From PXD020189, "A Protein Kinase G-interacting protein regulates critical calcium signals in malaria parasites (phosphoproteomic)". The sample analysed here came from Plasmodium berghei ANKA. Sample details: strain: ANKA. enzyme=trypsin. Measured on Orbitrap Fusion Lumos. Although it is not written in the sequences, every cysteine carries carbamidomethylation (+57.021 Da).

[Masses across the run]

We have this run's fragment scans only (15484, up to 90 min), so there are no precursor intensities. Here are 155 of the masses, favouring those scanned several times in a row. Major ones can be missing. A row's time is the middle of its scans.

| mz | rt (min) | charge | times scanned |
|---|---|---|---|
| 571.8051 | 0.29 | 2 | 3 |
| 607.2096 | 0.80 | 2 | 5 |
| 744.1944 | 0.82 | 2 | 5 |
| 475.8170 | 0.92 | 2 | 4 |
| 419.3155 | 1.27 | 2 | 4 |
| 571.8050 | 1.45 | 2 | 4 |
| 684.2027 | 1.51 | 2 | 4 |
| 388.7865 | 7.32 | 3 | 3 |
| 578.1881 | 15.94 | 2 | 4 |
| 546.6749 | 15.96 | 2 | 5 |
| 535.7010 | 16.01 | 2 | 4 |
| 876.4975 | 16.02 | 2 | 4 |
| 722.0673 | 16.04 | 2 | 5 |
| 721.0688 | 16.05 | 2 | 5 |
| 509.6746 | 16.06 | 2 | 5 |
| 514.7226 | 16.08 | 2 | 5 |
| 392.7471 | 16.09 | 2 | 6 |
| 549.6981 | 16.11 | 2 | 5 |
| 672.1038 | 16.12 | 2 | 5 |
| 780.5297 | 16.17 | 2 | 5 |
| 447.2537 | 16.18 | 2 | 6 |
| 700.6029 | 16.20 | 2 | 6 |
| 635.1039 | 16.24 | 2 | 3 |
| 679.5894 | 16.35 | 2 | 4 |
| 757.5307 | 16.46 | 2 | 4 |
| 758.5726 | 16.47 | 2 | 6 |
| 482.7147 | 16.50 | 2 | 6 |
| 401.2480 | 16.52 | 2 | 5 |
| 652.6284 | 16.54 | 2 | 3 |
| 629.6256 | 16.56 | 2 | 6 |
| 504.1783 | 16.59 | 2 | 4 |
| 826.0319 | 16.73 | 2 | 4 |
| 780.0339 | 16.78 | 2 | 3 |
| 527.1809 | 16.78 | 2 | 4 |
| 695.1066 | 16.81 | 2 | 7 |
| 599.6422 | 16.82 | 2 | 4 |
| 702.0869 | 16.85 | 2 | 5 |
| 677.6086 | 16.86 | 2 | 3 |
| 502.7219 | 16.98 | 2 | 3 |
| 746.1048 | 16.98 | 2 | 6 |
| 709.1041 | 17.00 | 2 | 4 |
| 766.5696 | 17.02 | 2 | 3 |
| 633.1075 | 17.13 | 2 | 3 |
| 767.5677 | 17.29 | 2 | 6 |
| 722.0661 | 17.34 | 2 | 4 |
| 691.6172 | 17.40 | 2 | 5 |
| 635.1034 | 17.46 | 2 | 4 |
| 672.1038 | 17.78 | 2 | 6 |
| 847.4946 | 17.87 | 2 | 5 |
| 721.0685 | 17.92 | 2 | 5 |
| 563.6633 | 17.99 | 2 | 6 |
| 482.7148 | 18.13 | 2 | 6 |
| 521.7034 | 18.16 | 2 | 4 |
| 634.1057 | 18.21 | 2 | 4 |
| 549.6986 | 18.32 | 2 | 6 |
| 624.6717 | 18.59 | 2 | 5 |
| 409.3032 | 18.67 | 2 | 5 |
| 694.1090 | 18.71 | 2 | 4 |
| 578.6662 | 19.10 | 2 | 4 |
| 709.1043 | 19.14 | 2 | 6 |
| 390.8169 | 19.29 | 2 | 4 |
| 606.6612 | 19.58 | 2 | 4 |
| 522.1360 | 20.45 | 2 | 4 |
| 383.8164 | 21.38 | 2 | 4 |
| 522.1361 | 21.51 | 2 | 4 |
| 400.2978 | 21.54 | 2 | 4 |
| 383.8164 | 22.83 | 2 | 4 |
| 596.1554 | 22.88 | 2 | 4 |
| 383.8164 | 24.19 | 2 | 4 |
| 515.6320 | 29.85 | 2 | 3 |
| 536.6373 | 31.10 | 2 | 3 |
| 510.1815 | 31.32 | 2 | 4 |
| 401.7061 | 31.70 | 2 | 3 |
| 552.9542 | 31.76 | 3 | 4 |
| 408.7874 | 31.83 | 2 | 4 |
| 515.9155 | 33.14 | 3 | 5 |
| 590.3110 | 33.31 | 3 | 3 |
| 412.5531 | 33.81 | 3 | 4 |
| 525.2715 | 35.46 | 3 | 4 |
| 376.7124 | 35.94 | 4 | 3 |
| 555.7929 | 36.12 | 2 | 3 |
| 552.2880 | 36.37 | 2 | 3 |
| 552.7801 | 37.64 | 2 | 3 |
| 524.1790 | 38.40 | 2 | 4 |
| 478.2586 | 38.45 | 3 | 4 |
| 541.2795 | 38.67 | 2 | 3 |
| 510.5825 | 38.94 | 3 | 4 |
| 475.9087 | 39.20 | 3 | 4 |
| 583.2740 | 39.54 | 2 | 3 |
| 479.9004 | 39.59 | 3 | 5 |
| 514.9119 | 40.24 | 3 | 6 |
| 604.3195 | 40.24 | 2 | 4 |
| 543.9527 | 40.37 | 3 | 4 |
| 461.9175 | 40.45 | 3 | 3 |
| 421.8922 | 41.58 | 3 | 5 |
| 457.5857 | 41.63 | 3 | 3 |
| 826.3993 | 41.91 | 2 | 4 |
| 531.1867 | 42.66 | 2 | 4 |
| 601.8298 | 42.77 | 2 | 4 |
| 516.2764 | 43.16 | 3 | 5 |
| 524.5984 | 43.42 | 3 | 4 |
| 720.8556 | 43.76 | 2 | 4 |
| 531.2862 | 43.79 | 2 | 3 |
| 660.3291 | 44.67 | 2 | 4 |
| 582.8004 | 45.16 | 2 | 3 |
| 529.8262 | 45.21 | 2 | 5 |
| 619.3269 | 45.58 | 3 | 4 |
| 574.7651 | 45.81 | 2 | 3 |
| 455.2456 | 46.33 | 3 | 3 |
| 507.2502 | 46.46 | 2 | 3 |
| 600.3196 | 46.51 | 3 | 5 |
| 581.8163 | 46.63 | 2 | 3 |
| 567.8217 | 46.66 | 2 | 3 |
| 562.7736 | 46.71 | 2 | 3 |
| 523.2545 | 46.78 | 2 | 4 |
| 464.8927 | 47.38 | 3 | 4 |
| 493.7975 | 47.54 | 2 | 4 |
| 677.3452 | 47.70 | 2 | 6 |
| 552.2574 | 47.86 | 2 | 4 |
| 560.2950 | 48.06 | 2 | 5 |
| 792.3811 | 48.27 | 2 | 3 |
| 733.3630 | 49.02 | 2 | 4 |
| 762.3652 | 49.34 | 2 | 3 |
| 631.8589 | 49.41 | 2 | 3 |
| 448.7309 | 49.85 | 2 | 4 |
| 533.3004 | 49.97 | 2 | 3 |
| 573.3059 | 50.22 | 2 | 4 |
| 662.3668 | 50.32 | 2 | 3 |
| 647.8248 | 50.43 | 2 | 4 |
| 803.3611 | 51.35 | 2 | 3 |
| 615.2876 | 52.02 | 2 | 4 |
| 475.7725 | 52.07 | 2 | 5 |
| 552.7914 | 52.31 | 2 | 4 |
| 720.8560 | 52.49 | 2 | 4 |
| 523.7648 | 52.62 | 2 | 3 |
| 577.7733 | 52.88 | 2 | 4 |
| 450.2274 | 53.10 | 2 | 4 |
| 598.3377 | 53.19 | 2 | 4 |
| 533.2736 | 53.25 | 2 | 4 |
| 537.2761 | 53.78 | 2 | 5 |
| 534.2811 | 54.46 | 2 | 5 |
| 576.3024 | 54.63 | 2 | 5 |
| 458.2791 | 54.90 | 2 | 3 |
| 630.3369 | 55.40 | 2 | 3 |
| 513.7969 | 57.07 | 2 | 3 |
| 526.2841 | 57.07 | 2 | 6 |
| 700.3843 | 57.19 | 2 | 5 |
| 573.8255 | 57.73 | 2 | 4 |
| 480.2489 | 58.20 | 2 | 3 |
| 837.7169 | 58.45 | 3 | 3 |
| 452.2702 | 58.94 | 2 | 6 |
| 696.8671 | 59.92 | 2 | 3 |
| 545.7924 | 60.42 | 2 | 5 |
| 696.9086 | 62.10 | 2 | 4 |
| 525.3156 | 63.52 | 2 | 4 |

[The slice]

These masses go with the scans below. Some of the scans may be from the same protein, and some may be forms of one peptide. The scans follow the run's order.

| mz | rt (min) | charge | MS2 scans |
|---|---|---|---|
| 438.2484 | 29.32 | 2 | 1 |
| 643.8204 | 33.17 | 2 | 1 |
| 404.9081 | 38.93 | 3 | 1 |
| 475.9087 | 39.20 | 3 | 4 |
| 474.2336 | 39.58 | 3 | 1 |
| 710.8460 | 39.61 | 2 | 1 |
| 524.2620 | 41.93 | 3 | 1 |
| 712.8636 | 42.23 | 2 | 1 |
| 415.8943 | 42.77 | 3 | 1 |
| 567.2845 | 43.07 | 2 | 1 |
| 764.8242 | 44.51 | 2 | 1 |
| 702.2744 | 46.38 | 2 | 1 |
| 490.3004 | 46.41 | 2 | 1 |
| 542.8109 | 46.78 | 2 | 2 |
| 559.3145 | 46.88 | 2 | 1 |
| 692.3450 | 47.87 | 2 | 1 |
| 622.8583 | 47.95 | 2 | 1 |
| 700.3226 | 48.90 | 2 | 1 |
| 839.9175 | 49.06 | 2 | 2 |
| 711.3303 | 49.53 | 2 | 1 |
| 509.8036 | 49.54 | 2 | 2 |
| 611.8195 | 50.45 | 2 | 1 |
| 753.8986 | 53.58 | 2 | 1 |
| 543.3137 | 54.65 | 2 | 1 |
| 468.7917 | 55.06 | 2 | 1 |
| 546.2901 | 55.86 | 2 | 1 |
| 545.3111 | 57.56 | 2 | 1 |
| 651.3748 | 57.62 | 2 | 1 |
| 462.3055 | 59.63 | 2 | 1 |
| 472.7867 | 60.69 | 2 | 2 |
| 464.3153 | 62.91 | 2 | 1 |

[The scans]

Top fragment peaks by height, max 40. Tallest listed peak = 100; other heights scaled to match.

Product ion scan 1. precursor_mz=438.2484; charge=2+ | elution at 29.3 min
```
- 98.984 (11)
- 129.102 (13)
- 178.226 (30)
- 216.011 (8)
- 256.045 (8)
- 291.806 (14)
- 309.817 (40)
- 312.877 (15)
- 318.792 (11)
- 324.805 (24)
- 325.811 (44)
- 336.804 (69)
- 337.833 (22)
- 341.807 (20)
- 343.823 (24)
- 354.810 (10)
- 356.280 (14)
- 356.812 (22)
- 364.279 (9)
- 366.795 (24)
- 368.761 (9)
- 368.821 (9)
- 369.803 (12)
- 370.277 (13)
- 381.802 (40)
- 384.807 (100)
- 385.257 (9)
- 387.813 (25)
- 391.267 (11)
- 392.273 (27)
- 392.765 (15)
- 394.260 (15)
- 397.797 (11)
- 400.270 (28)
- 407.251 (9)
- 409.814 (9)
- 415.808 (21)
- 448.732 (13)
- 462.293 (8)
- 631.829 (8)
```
Matched peaks: none
Plausible peptides: no peptide assigned

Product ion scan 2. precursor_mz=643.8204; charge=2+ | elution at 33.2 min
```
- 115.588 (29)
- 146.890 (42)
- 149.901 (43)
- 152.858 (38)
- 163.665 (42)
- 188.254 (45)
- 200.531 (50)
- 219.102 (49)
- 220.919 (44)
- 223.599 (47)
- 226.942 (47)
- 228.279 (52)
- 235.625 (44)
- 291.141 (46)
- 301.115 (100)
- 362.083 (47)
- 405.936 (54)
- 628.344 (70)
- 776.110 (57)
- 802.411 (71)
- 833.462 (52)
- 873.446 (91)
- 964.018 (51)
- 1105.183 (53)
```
Matched peaks: 628.34 = y(6); 802.41 = y(8); 873.45 = y(9); 301.12 = b(3)
Plausible peptides:
  DANIASSPNVGNK | 0.90
Protein: Ubiquitin-like protein, putative (PBANKA_0823000, A0A509AIS7)

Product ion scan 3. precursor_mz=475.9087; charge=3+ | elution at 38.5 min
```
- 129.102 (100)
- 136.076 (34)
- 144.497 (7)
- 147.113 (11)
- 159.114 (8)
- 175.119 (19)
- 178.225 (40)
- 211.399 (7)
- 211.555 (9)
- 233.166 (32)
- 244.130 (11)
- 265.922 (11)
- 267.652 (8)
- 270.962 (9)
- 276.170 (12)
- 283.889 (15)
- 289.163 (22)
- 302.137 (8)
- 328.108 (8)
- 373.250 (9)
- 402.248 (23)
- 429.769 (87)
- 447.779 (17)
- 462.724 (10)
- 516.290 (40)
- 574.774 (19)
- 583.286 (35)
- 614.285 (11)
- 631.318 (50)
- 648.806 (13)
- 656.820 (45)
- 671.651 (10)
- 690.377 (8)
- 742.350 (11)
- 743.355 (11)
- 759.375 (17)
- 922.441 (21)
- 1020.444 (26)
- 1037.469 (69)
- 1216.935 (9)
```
Matched peaks: 175.12 = y(1); 289.16 = y(2); 402.25 = y(3); 516.29 = y(4); 631.32 = y(5); 759.38 = y(6); 922.44 = y(7); 1037.47 = y(8); 583.29 = y(9)++; 656.82 = y(10)++; 614.29 = y(5)-NH3; 742.35 = y(6)-NH3; 1020.44 = y(8)-NH3; 574.77 = y(9)-NH3++; 244.13 = b(4)-NH3++; 233.17 = a(2); 276.17 = int(FK); 136.08 = immonium Y
Plausible peptides:
  IFKDYQDNLNR | 0.99
Protein: Liver stage antigen 3 (PBANKA_0316200, A0A509AHX0)

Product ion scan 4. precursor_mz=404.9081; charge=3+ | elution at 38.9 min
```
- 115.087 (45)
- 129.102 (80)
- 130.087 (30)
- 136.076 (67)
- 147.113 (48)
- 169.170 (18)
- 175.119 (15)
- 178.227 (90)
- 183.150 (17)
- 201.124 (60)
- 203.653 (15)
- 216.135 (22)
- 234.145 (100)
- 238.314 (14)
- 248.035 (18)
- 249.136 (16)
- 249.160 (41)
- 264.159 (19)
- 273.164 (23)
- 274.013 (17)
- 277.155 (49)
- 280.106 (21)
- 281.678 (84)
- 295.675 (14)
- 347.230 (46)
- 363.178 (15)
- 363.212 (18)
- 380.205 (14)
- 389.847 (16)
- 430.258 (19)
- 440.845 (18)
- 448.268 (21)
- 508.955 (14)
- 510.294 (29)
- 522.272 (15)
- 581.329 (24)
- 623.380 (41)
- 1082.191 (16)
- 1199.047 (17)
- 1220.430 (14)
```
Matched peaks: 147.11 = y(1); 234.15 = y(2); 347.23 = y(3); 510.29 = y(4); 623.38 = y(5); 380.21 = b(3); 295.68 = b(5)++; 129.10 = y(1)-H2O; 130.09 = y(1)-NH3; 216.14 = y(2)-H2O; 249.14 = b(2)-NH3; 363.18 = b(3)-NH3; 136.08 = immonium Y
Plausible peptides:
  KHNPLLYISK | 0.99
Protein: Ubiquitin-like protein, putative (PBANKA_0823000, A0A509AIS7)

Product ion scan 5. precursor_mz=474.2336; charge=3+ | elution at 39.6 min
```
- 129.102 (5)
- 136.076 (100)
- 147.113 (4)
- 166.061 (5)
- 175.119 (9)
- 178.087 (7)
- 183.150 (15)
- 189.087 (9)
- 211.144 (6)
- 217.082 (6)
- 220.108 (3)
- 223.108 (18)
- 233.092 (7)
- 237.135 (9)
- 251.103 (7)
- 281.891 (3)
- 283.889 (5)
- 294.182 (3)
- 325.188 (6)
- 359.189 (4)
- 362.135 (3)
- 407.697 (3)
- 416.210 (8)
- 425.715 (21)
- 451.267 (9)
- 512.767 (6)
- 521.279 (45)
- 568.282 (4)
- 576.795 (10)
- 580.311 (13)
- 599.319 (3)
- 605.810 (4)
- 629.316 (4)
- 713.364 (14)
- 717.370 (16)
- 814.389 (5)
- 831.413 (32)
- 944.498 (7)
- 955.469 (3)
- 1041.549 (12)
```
Matched peaks: 175.12 = y(1); 451.27 = y(3); 580.31 = y(4); 717.37 = y(5); 359.19 = y(5)++; 831.41 = y(6); 416.21 = y(6)++; 944.50 = y(7); 1041.55 = y(8); 521.28 = y(8)++; 629.32 = y(10)++; 251.10 = b(2); 814.39 = y(6)-NH3; 407.70 = y(6)-NH3++; 512.77 = y(8)-NH3++; 576.80 = y(9)-H2O++; 233.09 = b(2)-H2O; 362.14 = b(3)-H2O; 223.11 = a(2); 183.15 = int(PI-CO); 189.09 = int(SE-CO); 211.14 = int(PI); 217.08 = int(SE); 325.19 = int(PIN); 136.08 = immonium Y
Plausible peptides:
  YSEPINHEYLR | 0.99
Protein: Ubiquitin-like protein, putative (PBANKA_0823000, A0A509AIS7)

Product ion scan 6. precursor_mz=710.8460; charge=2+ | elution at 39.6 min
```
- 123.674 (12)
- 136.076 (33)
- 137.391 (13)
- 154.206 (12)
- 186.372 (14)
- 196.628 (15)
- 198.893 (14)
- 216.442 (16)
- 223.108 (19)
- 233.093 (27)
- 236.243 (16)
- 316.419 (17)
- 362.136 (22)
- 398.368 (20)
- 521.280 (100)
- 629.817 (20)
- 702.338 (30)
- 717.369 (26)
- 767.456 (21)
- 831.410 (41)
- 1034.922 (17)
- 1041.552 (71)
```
Same neutral mass as scan 5, at another charge and at about the same time. Shared peaks include that scan's y(5), y(6), y(8) and y(8)++.
Matched peaks: 717.37 = y(5); 831.41 = y(6); 1041.55 = y(8); 521.28 = y(8)++; 233.09 = b(2)-H2O; 362.14 = b(3)-H2O; 223.11 = a(2); 702.34 = parent-NH3++; 136.08 = immonium Y
Plausible peptides:
  YSEPINHEYLR | 0.90
Protein: Ubiquitin-like protein, putative (PBANKA_0823000, A0A509AIS7)

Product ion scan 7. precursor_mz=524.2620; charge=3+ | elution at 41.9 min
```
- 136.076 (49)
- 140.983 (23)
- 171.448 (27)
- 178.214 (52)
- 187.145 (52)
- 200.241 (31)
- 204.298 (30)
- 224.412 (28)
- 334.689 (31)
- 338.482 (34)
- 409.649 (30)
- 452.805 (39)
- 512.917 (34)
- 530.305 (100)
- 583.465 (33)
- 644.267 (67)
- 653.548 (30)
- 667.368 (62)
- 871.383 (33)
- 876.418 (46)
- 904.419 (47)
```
Matched peaks: 530.31 = y(4); 667.37 = y(5); 644.27 = b(5); 904.42 = b(7); 876.42 = a(7)
Plausible peptides:
  QRDDEIFHLQNR | 0.90
Protein: Uncharacterized protein (PBANKA_1244200, A0A509AP63)

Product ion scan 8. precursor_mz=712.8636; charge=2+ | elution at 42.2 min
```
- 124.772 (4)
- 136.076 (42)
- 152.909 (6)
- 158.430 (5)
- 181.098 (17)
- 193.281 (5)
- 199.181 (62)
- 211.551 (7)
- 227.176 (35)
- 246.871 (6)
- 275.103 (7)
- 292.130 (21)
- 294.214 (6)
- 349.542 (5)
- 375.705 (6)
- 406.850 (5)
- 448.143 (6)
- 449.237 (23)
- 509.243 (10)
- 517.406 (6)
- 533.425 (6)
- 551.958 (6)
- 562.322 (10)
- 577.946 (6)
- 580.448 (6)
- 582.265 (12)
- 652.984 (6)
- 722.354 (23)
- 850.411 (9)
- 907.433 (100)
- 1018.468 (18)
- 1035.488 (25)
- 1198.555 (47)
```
Matched peaks: 449.24 = y(4); 562.32 = y(5); 722.35 = y(6); 850.41 = y(7); 907.43 = y(8); 1035.49 = y(9); 1198.56 = y(10); 227.18 = b(2); 1018.47 = y(9)-NH3; 509.24 = y(9)-H2O++; 199.18 = a(2); 292.13 = int(YQ); 136.08 = immonium Y
Plausible peptides:
  LIYQGQCLSNTK | 0.99
Protein: Ubiquitin-like protein, putative (PBANKA_0823000, A0A509AIS7)

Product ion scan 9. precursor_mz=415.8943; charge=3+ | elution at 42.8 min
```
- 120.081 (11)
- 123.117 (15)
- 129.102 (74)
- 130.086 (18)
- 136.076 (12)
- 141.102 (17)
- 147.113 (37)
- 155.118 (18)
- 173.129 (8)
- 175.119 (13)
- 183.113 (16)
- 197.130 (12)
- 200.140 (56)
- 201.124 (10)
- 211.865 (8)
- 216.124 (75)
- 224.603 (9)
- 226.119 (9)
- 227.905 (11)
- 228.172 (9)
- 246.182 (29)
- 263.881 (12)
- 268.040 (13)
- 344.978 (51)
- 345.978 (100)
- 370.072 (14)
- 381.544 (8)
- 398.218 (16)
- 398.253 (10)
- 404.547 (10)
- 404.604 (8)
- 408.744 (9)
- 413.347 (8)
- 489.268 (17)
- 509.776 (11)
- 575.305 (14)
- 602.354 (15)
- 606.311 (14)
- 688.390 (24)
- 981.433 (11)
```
Matched peaks: 147.11 = y(1); 246.18 = y(2); 575.31 = y(5); 688.39 = y(6); 408.74 = y(7)++; 509.78 = y(9)++; 129.10 = y(1)-H2O; 130.09 = y(1)-NH3; 228.17 = y(2)-H2O; 200.14 = a(2)
Plausible peptides:
  NISDKIEAEVK | 0.99
Protein: PRE-binding protein, putative (PBANKA_1210200, A0A509ANF2)

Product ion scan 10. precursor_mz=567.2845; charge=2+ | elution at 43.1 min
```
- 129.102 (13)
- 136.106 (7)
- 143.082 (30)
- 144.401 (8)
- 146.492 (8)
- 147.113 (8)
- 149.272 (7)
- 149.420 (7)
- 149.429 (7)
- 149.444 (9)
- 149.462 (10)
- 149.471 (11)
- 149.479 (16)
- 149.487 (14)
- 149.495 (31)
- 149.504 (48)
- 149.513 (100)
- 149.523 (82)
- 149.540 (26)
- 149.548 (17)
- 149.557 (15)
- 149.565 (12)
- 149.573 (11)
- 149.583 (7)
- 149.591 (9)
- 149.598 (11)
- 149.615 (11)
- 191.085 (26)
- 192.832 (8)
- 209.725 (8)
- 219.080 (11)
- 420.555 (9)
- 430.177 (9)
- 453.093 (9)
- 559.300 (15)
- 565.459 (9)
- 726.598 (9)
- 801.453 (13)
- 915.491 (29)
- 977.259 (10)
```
Matched peaks: 147.11 = y(1); 801.45 = y(7); 915.49 = y(8); 219.08 = b(2); 129.10 = y(1)-H2O; 191.09 = a(2)
Plausible peptides:
  SMNDAQNLIK | 0.70
Protein: Ubiquitin-like protein, putative (PBANKA_0823000, A0A509AIS7), if the peptide is right

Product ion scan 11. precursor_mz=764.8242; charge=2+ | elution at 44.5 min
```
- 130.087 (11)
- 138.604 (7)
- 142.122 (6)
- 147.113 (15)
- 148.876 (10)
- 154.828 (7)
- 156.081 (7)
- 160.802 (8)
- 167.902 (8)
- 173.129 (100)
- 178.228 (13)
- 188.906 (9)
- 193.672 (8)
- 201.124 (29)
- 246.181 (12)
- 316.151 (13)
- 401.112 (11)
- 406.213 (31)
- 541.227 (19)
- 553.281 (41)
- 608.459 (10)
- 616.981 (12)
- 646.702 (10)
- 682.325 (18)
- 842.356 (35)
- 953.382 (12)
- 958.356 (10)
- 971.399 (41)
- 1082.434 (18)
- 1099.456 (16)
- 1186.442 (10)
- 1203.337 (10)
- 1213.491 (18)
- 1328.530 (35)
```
Matched peaks: 147.11 = y(1); 246.18 = y(2); 406.21 = y(3); 553.28 = y(4); 682.33 = y(5); 842.36 = y(6); 971.40 = y(7); 1099.46 = y(8); 1213.49 = y(9); 1328.53 = y(10); 201.12 = b(2); 316.15 = b(3); 130.09 = y(1)-NH3; 953.38 = y(7)-H2O; 1082.43 = y(8)-NH3; 541.23 = b(5)-NH3; 958.36 = b(8)-H2O; 173.13 = a(2)
Plausible peptides:
  SIDNQECEFCVK | 0.99
Protein: Ubiquitin-like protein, putative (PBANKA_0823000, A0A509AIS7)

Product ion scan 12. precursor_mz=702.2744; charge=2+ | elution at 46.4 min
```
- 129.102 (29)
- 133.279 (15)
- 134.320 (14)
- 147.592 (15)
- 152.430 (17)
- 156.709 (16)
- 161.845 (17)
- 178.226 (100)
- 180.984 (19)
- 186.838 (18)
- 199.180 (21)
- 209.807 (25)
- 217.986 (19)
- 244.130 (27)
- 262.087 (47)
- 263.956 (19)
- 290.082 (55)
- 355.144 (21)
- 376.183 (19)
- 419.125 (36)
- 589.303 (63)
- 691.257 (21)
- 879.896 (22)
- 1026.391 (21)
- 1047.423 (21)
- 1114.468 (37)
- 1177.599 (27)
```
Matched peaks: 376.18 = y(3); 1114.47 = y(9); 290.08 = b(2); 419.13 = b(3); 244.13 = y(2)-NH3; 262.09 = a(2)
Plausible peptides:
  CEEFFDEADKN | 0.90
Protein: Ubiquitin-like protein, putative (PBANKA_0823000, A0A509AIS7)

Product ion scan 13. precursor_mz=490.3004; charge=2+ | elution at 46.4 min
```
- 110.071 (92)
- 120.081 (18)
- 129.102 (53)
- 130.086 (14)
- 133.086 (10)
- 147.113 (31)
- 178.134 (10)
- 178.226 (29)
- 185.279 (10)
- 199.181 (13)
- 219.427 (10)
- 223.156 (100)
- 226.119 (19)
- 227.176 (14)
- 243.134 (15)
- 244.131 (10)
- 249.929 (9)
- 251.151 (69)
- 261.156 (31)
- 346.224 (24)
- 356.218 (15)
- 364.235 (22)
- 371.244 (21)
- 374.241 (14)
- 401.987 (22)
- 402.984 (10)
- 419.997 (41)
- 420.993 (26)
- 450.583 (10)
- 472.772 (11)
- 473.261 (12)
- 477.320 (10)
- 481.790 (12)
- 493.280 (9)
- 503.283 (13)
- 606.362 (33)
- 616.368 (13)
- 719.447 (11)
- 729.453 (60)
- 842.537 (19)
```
Matched peaks: 147.11 = y(1); 261.16 = y(2); 374.24 = y(3); 503.28 = y(4); 616.37 = y(5); 729.45 = y(6); 842.54 = y(7); 251.15 = b(2); 364.24 = b(3); 477.32 = b(4); 606.36 = b(5); 719.45 = b(6); 129.10 = y(1)-H2O; 130.09 = y(1)-NH3; 244.13 = y(2)-NH3; 346.22 = b(3)-H2O; 223.16 = a(2); 481.79 = parent-NH3++; 199.18 = int(IL-CO); 227.18 = int(IL); 243.13 = int(LE); 356.22 = int(LLE); 110.07 = immonium H
Plausible peptides:
  HILLELNK | 0.99
Protein: Serine/threonine-protein phosphatase (PBANKA_1020100, A0A509AL93)

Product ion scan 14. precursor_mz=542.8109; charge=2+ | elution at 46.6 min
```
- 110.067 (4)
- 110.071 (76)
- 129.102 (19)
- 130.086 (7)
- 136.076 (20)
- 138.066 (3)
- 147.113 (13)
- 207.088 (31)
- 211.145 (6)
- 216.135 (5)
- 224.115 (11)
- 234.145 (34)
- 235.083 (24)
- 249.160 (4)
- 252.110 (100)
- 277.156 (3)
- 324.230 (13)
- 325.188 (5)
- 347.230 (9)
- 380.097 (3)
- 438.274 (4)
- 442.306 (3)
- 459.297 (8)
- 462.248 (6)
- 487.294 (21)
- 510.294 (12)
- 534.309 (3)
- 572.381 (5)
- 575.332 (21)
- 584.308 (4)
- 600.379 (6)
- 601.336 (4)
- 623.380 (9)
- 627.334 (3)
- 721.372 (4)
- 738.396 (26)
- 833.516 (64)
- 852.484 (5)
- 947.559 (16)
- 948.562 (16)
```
Against scan 4, this peptide measures about 128.10 Da lighter. The peaks in common include scan 4's y(1), y(2), y(3), y(4) and y(5). Shifted by that mass: that scan's b(3) to 252.11 (b(2) here).
Matched peaks: 147.11 = y(1); 234.15 = y(2); 347.23 = y(3); 510.29 = y(4); 623.38 = y(5); 833.52 = y(7); 947.56 = y(8); 252.11 = b(2); 462.25 = b(4); 575.33 = b(5); 738.40 = b(6); 129.10 = y(1)-H2O; 130.09 = y(1)-NH3; 216.14 = y(2)-H2O; 235.08 = b(2)-NH3; 721.37 = b(6)-NH3; 224.12 = a(2); 211.15 = int(PL); 249.16 = int(LY-CO); 277.16 = int(LY); 324.23 = int(PLL); 325.19 = int(NPL); 438.27 = int(NPLL); 487.29 = int(PLLY); 600.38 = int(PLLYI); 110.07 = immonium H; 136.08 = immonium Y; 948.56 = y(8) isotope
Plausible peptides:
  HNPLLYISK | 0.99
Protein: Ubiquitin-like protein, putative (PBANKA_0823000, A0A509AIS7)

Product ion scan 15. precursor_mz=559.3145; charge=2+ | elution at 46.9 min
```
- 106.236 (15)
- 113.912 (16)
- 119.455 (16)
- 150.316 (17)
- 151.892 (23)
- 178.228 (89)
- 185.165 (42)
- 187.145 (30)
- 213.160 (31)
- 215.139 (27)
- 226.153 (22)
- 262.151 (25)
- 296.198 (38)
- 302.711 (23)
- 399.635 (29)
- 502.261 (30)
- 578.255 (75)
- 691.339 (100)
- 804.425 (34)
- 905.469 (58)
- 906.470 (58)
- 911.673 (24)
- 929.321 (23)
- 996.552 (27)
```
Matched peaks: 262.15 = y(2); 578.26 = y(5); 691.34 = y(6); 804.43 = y(7); 905.47 = y(8); 213.16 = b(2); 296.20 = b(3)-H2O; 185.17 = a(2); 187.15 = int(TI-CO); 215.14 = int(TI); 906.47 = y(8) isotope
Plausible peptides:
  LVTIISNDSR | 0.99
Protein: Uncharacterized protein (PBANKA_1244200, A0A509AP63)

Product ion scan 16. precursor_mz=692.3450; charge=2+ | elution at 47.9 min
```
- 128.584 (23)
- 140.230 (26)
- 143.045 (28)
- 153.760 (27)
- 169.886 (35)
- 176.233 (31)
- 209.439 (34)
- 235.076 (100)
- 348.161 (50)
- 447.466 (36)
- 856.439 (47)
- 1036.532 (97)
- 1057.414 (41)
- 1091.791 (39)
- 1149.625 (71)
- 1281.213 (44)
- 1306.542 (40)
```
Matched peaks: 1036.53 = y(8); 1149.63 = y(9); 235.08 = b(2); 348.16 = b(3); 856.44 = y(7)-NH3
Plausible peptides:
  SM(ox)LYQNEELIK | 0.60
Protein: EGF-like domain-containing protein (PBANKA_0819400, A0A509AIH9), if the peptide is right

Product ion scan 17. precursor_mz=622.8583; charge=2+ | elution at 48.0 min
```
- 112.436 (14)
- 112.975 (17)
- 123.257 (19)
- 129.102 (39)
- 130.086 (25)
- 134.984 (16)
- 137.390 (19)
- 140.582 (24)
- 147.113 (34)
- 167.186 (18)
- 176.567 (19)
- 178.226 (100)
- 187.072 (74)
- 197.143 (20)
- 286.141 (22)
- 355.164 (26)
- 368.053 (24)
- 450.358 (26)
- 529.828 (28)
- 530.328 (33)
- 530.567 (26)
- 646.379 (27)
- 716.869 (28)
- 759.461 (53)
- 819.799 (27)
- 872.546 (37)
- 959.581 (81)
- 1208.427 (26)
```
Matched peaks: 147.11 = y(1); 646.38 = y(5); 759.46 = y(6); 872.55 = y(7); 959.58 = y(8); 529.83 = y(9)++; 187.07 = b(2); 286.14 = b(3); 129.10 = y(1)-H2O; 130.09 = y(1)-NH3; 355.16 = b(4)-H2O; 530.33 = y(9)++ isotope
Plausible peptides:
  GEVSILKEELK | 0.99
Protein: Uncharacterized protein (PBANKA_1244200, A0A509AP63)

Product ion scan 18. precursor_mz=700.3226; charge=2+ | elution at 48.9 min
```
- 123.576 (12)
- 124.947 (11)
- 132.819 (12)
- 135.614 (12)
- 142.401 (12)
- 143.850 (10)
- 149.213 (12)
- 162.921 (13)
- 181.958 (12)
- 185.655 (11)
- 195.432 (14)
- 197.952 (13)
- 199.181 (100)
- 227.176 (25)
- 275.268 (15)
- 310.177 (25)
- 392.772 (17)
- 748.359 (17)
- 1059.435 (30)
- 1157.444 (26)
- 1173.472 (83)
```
Matched peaks: 310.18 = y(2); 1059.44 = y(8); 1173.47 = y(9); 227.18 = b(2); 199.18 = a(2)
Plausible peptides:
  LLNDENDFEYK | 0.90
Protein: Ubiquitin-like protein, putative (PBANKA_0823000, A0A509AIS7)

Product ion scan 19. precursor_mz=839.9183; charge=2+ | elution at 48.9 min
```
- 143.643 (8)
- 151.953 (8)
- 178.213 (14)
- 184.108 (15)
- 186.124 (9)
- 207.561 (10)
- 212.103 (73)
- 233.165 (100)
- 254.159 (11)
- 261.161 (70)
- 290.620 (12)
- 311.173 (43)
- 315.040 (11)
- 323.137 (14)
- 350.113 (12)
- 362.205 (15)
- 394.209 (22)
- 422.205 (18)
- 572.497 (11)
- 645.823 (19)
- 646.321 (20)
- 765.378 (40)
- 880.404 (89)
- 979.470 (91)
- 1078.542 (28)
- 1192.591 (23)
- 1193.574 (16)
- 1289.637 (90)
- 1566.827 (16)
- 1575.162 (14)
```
Matched peaks: 362.21 = y(3); 765.38 = y(7); 880.40 = y(8); 979.47 = y(9); 1078.54 = y(10); 1192.59 = y(11); 1289.64 = y(12); 261.16 = b(2); 233.17 = a(2); 184.11 = int(PN-CO); 212.10 = int(PN); 311.17 = int(PNV)
Plausible peptides:
  FLEPNVVDSSTQNTK | 0.99
Protein: Ubiquitin-like protein, putative (PBANKA_0823000, A0A509AIS7)

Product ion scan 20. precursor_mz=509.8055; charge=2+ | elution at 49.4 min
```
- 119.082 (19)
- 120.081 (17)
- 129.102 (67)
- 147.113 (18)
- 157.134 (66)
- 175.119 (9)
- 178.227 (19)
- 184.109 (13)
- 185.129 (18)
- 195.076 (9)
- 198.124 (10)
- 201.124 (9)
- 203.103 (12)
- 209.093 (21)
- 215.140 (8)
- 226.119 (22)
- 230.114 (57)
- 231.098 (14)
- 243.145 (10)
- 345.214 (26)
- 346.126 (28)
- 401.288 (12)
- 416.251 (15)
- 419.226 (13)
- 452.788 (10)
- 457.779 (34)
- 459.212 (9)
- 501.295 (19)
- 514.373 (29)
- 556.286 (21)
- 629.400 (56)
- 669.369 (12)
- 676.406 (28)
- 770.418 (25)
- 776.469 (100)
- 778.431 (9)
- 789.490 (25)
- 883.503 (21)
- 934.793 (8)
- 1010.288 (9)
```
Matched peaks: 175.12 = y(1); 401.29 = y(3); 514.37 = y(4); 629.40 = y(5); 776.47 = y(6); 452.79 = y(7)++; 243.15 = b(2); 226.12 = b(2)-NH3; 501.30 = parent-NH3++; 120.08 = immonium F
Plausible peptides:
  NKFDIIIR | 0.99
Protein: Serine/threonine-protein phosphatase (PBANKA_1020100, A0A509AL93)
Likely interfering peptide: AITEDIITIHNTGK, charge 3, m/z 509.28; its peaks: 147.11 = y(1); 185.13 = b(2); 419.23 = y(4); 556.29 = y(5); 669.37 = y(6); 770.42 = y(7); 883.50 = y(8)

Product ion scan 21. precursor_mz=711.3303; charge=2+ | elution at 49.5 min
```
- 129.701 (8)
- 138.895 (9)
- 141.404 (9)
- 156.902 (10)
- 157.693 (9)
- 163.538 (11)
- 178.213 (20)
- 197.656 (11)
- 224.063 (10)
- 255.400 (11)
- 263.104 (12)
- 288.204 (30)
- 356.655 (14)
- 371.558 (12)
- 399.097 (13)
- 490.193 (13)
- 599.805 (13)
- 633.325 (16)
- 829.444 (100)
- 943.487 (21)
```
Matched peaks: 288.20 = y(2); 633.33 = y(5); 829.44 = y(7); 943.49 = y(8); 263.10 = b(2)
Plausible peptides:
  FDDTNPVTEDIR | 0.90
Protein: glutamine--tRNA ligase (PBANKA_1346600, A0A509AP37)

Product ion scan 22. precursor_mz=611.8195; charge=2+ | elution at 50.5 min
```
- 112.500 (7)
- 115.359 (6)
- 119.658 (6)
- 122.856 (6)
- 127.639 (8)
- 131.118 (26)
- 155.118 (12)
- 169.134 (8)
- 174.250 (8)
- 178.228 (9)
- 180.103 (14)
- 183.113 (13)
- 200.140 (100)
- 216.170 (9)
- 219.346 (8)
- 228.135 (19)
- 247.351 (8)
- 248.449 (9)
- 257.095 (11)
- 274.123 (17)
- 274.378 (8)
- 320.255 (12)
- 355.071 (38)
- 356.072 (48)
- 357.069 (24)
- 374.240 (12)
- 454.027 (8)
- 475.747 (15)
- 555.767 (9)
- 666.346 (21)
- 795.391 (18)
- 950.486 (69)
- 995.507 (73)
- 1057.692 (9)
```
Matched peaks: 374.24 = y(3); 666.35 = y(5); 795.39 = y(6); 995.51 = y(8); 228.14 = b(2); 200.14 = a(2)
Plausible peptides:
  NISIEYENIK | 0.90
Protein: EGF-like domain-containing protein (PBANKA_0819400, A0A509AIH9)

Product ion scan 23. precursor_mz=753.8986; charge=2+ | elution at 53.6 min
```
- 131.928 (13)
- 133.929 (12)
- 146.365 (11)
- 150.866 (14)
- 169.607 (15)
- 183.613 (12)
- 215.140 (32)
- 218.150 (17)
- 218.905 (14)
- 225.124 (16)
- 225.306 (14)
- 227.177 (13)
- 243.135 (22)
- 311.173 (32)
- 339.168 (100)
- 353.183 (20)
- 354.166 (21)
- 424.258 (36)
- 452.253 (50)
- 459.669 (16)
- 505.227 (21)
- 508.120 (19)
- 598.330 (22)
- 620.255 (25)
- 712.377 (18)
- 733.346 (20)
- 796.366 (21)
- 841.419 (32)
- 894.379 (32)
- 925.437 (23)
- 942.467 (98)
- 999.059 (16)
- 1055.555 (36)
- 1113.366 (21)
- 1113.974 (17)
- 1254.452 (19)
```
Matched peaks: 598.33 = y(5); 712.38 = y(6); 841.42 = y(7); 942.47 = y(8); 1055.56 = y(9); 339.17 = b(3); 452.25 = b(4); 925.44 = y(8)-NH3; 311.17 = a(3); 424.26 = a(4); 215.14 = int(IT); 227.18 = int(LL)
Plausible peptides:
  (pyro)-QNLLITENSNHIK | 0.98
Protein: Uncharacterized protein (PBANKA_0906700, A0A509AI87)

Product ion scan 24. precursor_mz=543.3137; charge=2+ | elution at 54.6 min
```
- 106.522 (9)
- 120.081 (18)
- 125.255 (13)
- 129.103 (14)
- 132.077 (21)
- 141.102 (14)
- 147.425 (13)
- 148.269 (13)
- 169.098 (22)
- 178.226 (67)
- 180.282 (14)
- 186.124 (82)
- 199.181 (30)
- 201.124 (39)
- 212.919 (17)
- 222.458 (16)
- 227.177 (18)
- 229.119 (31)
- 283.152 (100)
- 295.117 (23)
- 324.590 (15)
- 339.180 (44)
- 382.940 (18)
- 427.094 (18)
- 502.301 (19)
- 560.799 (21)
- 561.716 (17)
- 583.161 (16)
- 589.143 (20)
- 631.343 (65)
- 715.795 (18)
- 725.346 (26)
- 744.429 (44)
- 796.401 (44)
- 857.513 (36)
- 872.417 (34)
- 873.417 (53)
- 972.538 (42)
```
Matched peaks: 502.30 = y(4); 631.34 = y(5); 744.43 = y(6); 857.51 = y(7); 972.54 = y(8); 229.12 = b(2); 129.10 = y(1)-H2O; 201.12 = a(2)
Plausible peptides:
  IDLLENQIK | 0.90
  IEVLEQINK | 0.10
Protein: Uncharacterized protein (PBANKA_0612300, A0A509AF39)

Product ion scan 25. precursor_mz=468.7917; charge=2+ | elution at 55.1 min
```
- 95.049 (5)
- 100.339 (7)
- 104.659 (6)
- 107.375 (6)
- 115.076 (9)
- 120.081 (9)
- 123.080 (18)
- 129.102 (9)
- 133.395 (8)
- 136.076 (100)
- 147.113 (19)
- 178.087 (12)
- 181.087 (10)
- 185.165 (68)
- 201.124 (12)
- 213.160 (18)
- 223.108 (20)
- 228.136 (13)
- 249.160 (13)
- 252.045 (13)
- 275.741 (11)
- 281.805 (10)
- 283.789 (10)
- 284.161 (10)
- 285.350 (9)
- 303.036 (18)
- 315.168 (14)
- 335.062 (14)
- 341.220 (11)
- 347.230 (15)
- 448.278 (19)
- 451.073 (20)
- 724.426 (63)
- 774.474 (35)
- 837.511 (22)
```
Matched peaks: 147.11 = y(1); 347.23 = y(3); 448.28 = y(4); 724.43 = y(6); 837.51 = y(7); 213.16 = b(2); 129.10 = y(1)-H2O; 185.17 = a(2); 201.12 = int(SI); 136.08 = immonium Y
Plausible peptides:
  VLYLTSIK | 0.99
Protein: EGF-like domain-containing protein (PBANKA_0819400, A0A509AIH9)

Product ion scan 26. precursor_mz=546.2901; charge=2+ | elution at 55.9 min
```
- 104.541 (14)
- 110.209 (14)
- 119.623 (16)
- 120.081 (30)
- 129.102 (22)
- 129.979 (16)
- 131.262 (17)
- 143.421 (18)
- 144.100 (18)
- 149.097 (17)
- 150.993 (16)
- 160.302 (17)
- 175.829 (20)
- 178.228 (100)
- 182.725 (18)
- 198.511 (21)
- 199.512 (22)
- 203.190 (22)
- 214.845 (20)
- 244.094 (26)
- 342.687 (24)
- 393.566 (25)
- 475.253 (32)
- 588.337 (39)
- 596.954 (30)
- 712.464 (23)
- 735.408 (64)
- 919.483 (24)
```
Matched peaks: 475.25 = y(4); 588.34 = y(5); 735.41 = y(6); 244.09 = b(2); 129.10 = y(1)-H2O; 120.08 = immonium F
Plausible peptides:
  ENIFLDVNK | 0.99
Protein: RNA pseudouridylate synthase, putative (PBANKA_1111000, A0A509AKL2)

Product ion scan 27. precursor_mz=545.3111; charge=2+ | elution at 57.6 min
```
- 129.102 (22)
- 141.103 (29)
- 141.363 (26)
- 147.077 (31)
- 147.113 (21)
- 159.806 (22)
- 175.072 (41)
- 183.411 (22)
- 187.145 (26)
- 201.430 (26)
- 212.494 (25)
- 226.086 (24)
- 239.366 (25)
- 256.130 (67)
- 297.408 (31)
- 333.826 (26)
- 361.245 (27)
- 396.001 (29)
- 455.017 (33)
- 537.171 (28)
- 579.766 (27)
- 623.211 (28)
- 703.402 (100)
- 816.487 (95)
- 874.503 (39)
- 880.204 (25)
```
Matched peaks: 147.11 = y(1); 361.25 = y(3); 703.40 = y(6); 816.49 = y(7); 175.07 = b(2); 129.10 = y(1)-H2O; 256.13 = b(3)-H2O; 147.08 = a(2)
Plausible peptides:
  SSVLNLDLTK | 0.99
Protein: Serine/threonine-protein phosphatase (PBANKA_1020100, A0A509AL93)

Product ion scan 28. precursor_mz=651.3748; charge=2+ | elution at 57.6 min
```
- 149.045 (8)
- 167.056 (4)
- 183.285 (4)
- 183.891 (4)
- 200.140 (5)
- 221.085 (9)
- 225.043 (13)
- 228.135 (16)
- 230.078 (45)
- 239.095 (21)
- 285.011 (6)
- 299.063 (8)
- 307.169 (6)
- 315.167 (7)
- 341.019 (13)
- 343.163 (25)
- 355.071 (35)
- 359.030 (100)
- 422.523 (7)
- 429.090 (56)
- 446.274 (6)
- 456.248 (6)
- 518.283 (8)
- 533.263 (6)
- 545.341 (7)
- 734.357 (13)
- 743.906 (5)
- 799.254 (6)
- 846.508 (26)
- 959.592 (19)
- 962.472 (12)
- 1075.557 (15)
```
Matched peaks: 446.27 = y(4); 545.34 = y(5); 846.51 = y(8); 959.59 = y(9); 230.08 = b(2); 343.16 = b(3); 456.25 = b(4); 315.17 = a(3)
Plausible peptides:
  DNILSTIVGNKK | 0.90
Protein: Uncharacterized protein (PBANKA_0906700, A0A509AI87)

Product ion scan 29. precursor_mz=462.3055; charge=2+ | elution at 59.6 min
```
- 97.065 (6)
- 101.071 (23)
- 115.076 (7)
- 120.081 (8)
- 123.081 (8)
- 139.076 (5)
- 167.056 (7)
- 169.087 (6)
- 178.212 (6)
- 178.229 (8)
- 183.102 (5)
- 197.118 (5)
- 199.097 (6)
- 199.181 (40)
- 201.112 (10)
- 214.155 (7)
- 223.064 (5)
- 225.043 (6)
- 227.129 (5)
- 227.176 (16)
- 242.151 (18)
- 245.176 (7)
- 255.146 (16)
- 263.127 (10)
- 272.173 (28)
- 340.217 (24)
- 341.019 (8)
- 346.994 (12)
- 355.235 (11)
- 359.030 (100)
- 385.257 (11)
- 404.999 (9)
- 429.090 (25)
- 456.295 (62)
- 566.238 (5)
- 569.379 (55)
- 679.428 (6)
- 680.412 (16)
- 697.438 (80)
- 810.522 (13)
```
Matched peaks: 272.17 = y(2); 385.26 = y(3); 456.30 = y(4); 569.38 = y(5); 697.44 = y(6); 810.52 = y(7); 227.18 = b(2); 355.24 = b(3); 255.15 = y(2)-NH3; 680.41 = y(6)-NH3; 199.18 = a(2); 214.16 = int(LQ-CO); 242.15 = int(LQ); 101.07 = immonium Q
Plausible peptides:
  ILQIAIPR | 0.99
Protein: EGF-like domain-containing protein (PBANKA_0819400, A0A509AIH9)

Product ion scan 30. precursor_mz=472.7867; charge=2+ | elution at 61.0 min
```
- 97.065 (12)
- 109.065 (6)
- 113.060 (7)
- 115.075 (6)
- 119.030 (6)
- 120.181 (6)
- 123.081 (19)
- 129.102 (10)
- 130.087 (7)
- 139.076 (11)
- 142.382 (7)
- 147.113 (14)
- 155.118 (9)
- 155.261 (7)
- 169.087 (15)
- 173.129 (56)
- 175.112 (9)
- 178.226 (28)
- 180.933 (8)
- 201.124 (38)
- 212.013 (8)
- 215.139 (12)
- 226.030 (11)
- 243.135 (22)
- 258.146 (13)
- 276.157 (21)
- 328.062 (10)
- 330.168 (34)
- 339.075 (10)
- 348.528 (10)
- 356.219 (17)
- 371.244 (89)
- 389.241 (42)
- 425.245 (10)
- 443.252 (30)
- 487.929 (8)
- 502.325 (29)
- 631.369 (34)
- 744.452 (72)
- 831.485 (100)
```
Matched peaks: 147.11 = y(1); 276.16 = y(2); 389.24 = y(3); 502.33 = y(4); 631.37 = y(5); 744.45 = y(6); 831.49 = y(7); 201.12 = b(2); 443.25 = b(4); 129.10 = y(1)-H2O; 130.09 = y(1)-NH3; 258.15 = y(2)-H2O; 425.25 = b(4)-H2O; 173.13 = a(2); 215.14 = int(LE-CO); 243.14 = int(LE); 330.17 = int(SLE); 356.22 = int(LEI)
Plausible peptides:
  LSLEILEK | 0.95
Protein: Uncharacterized protein (PBANKA_1244200, A0A509AP63)

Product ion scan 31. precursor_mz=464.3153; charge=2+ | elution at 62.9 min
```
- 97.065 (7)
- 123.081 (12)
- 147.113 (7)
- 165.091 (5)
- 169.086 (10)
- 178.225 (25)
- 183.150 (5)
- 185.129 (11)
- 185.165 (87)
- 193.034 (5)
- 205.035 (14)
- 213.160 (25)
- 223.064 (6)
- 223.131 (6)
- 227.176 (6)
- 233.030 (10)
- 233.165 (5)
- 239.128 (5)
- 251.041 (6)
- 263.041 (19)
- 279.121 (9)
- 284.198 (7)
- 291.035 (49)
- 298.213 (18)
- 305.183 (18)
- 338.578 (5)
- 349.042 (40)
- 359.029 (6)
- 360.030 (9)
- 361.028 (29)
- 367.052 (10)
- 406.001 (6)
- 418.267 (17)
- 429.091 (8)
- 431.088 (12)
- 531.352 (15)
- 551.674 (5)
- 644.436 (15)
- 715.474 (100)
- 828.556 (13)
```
Matched peaks: 147.11 = y(1); 305.18 = y(3); 418.27 = y(4); 531.35 = y(5); 644.44 = y(6); 715.47 = y(7); 828.56 = y(8); 213.16 = b(2); 284.20 = b(3); 185.17 = a(2); 185.13 = int(IA); 227.18 = int(LL); 298.21 = int(IAL)
Plausible peptides:
  VIALLLSAK | 0.99
Protein: PRE-binding protein, putative (PBANKA_1210200, A0A509ANF2)

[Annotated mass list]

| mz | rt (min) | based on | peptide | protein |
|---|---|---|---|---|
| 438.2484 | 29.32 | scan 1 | unknown | - |
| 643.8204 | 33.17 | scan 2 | DANIASSPNVGNK | Ubiquitin-like protein, putative (A0A509AIS7) |
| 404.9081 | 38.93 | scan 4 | KHNPLLYISK | Ubiquitin-like protein, putative (A0A509AIS7) |
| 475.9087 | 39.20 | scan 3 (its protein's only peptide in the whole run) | IFKDYQDNLNR | Liver stage antigen 3 (A0A509AHX0) (rests on one peptide) |
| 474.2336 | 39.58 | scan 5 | YSEPINHEYLR | Ubiquitin-like protein, putative (A0A509AIS7) |
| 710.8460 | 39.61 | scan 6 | YSEPINHEYLR | Ubiquitin-like protein, putative (A0A509AIS7) |
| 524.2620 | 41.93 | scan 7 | QRDDEIFHLQNR | Uncharacterized protein (A0A509AP63) |
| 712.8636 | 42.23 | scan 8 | LIYQGQCLSNTK | Ubiquitin-like protein, putative (A0A509AIS7) |
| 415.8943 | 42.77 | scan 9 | NISDKIEAEVK | PRE-binding protein, putative (A0A509ANF2) |
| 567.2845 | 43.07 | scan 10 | SMNDAQNLIK (uncertain) | Ubiquitin-like protein, putative (A0A509AIS7), if the peptide is right |
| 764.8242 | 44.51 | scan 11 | SIDNQECEFCVK | Ubiquitin-like protein, putative (A0A509AIS7) |
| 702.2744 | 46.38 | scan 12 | CEEFFDEADKN | Ubiquitin-like protein, putative (A0A509AIS7) |
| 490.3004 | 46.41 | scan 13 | HILLELNK | Serine/threonine-protein phosphatase (A0A509AL93) |
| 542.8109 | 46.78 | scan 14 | HNPLLYISK | Ubiquitin-like protein, putative (A0A509AIS7) |
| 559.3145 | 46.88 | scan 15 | LVTIISNDSR | Uncharacterized protein (A0A509AP63) |
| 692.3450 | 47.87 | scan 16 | SM(ox)LYQNEELIK (uncertain) | EGF-like domain-containing protein (A0A509AIH9), if the peptide is right |
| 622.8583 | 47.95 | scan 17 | GEVSILKEELK | Uncharacterized protein (A0A509AP63) |
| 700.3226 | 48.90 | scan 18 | LLNDENDFEYK | Ubiquitin-like protein, putative (A0A509AIS7) |
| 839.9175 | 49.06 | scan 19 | FLEPNVVDSSTQNTK | Ubiquitin-like protein, putative (A0A509AIS7) |
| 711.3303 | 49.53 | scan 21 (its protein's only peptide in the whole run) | FDDTNPVTEDIR | glutamine--tRNA ligase (A0A509AP37) (rests on one peptide) |
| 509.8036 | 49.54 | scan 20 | NKFDIIIR | Serine/threonine-protein phosphatase (A0A509AL93) |
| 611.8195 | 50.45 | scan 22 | NISIEYENIK | EGF-like domain-containing protein (A0A509AIH9) |
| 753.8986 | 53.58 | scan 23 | (pyro)-QNLLITENSNHIK | Uncharacterized protein (A0A509AI87) |
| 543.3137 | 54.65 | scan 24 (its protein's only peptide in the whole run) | IDLLENQIK | Uncharacterized protein (A0A509AF39) (rests on one peptide) |
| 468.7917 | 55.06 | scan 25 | VLYLTSIK | EGF-like domain-containing protein (A0A509AIH9) |
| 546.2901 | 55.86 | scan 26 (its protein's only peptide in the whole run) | ENIFLDVNK | RNA pseudouridylate synthase, putative (A0A509AKL2) (rests on one peptide) |
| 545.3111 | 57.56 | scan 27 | SSVLNLDLTK | Serine/threonine-protein phosphatase (A0A509AL93) |
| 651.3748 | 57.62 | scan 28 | DNILSTIVGNKK | Uncharacterized protein (A0A509AI87) |
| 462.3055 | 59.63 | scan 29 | ILQIAIPR | EGF-like domain-containing protein (A0A509AIH9) |
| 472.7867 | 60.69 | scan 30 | LSLEILEK | Uncharacterized protein (A0A509AP63) |
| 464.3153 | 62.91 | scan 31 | VIALLLSAK | PRE-binding protein, putative (A0A509ANF2) |

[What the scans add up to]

- Scans 2, 4, 5, 6, 8, 11, 12, 14, 18 and 19: 9 peptides of Ubiquitin-like protein, putative (PBANKA_0823000, A0A509AIS7). These scans cover residues 12-23, 48-59, 241-253, 744-754, 871-881, 1028-1037, 1089-1103 and 1374-1384 of its 1384 residues. Scan 10 may belong here too.
- Scans 7, 15, 17 and 30: 4 peptides of Uncharacterized protein (PBANKA_1244200, A0A509AP63). These scans cover residues 196-203, 348-357, 403-414 and 538-548 of its 1707 residues.
- Scans 9 and 31: 2 peptides of PRE-binding protein, putative (PBANKA_1210200, A0A509ANF2). These scans cover residues 226-236 and 724-732 of its 970 residues.
- Scans 13, 20 and 27: 3 peptides of Serine/threonine-protein phosphatase (PBANKA_1020100, A0A509AL93). These scans cover residues 223-232, 427-434 and 901-908 of its 954 residues.
- Scans 22, 25 and 29: 3 peptides of EGF-like domain-containing protein (PBANKA_0819400, A0A509AIH9). These scans cover residues 419-428, 503-510 and 653-660 of its 1606 residues. Scan 16 may belong here too.
- Scans 23 and 28: 2 peptides of Uncharacterized protein (PBANKA_0906700, A0A509AI87). These scans cover residues 1289-1301 and 1335-1346 of its 1535 residues.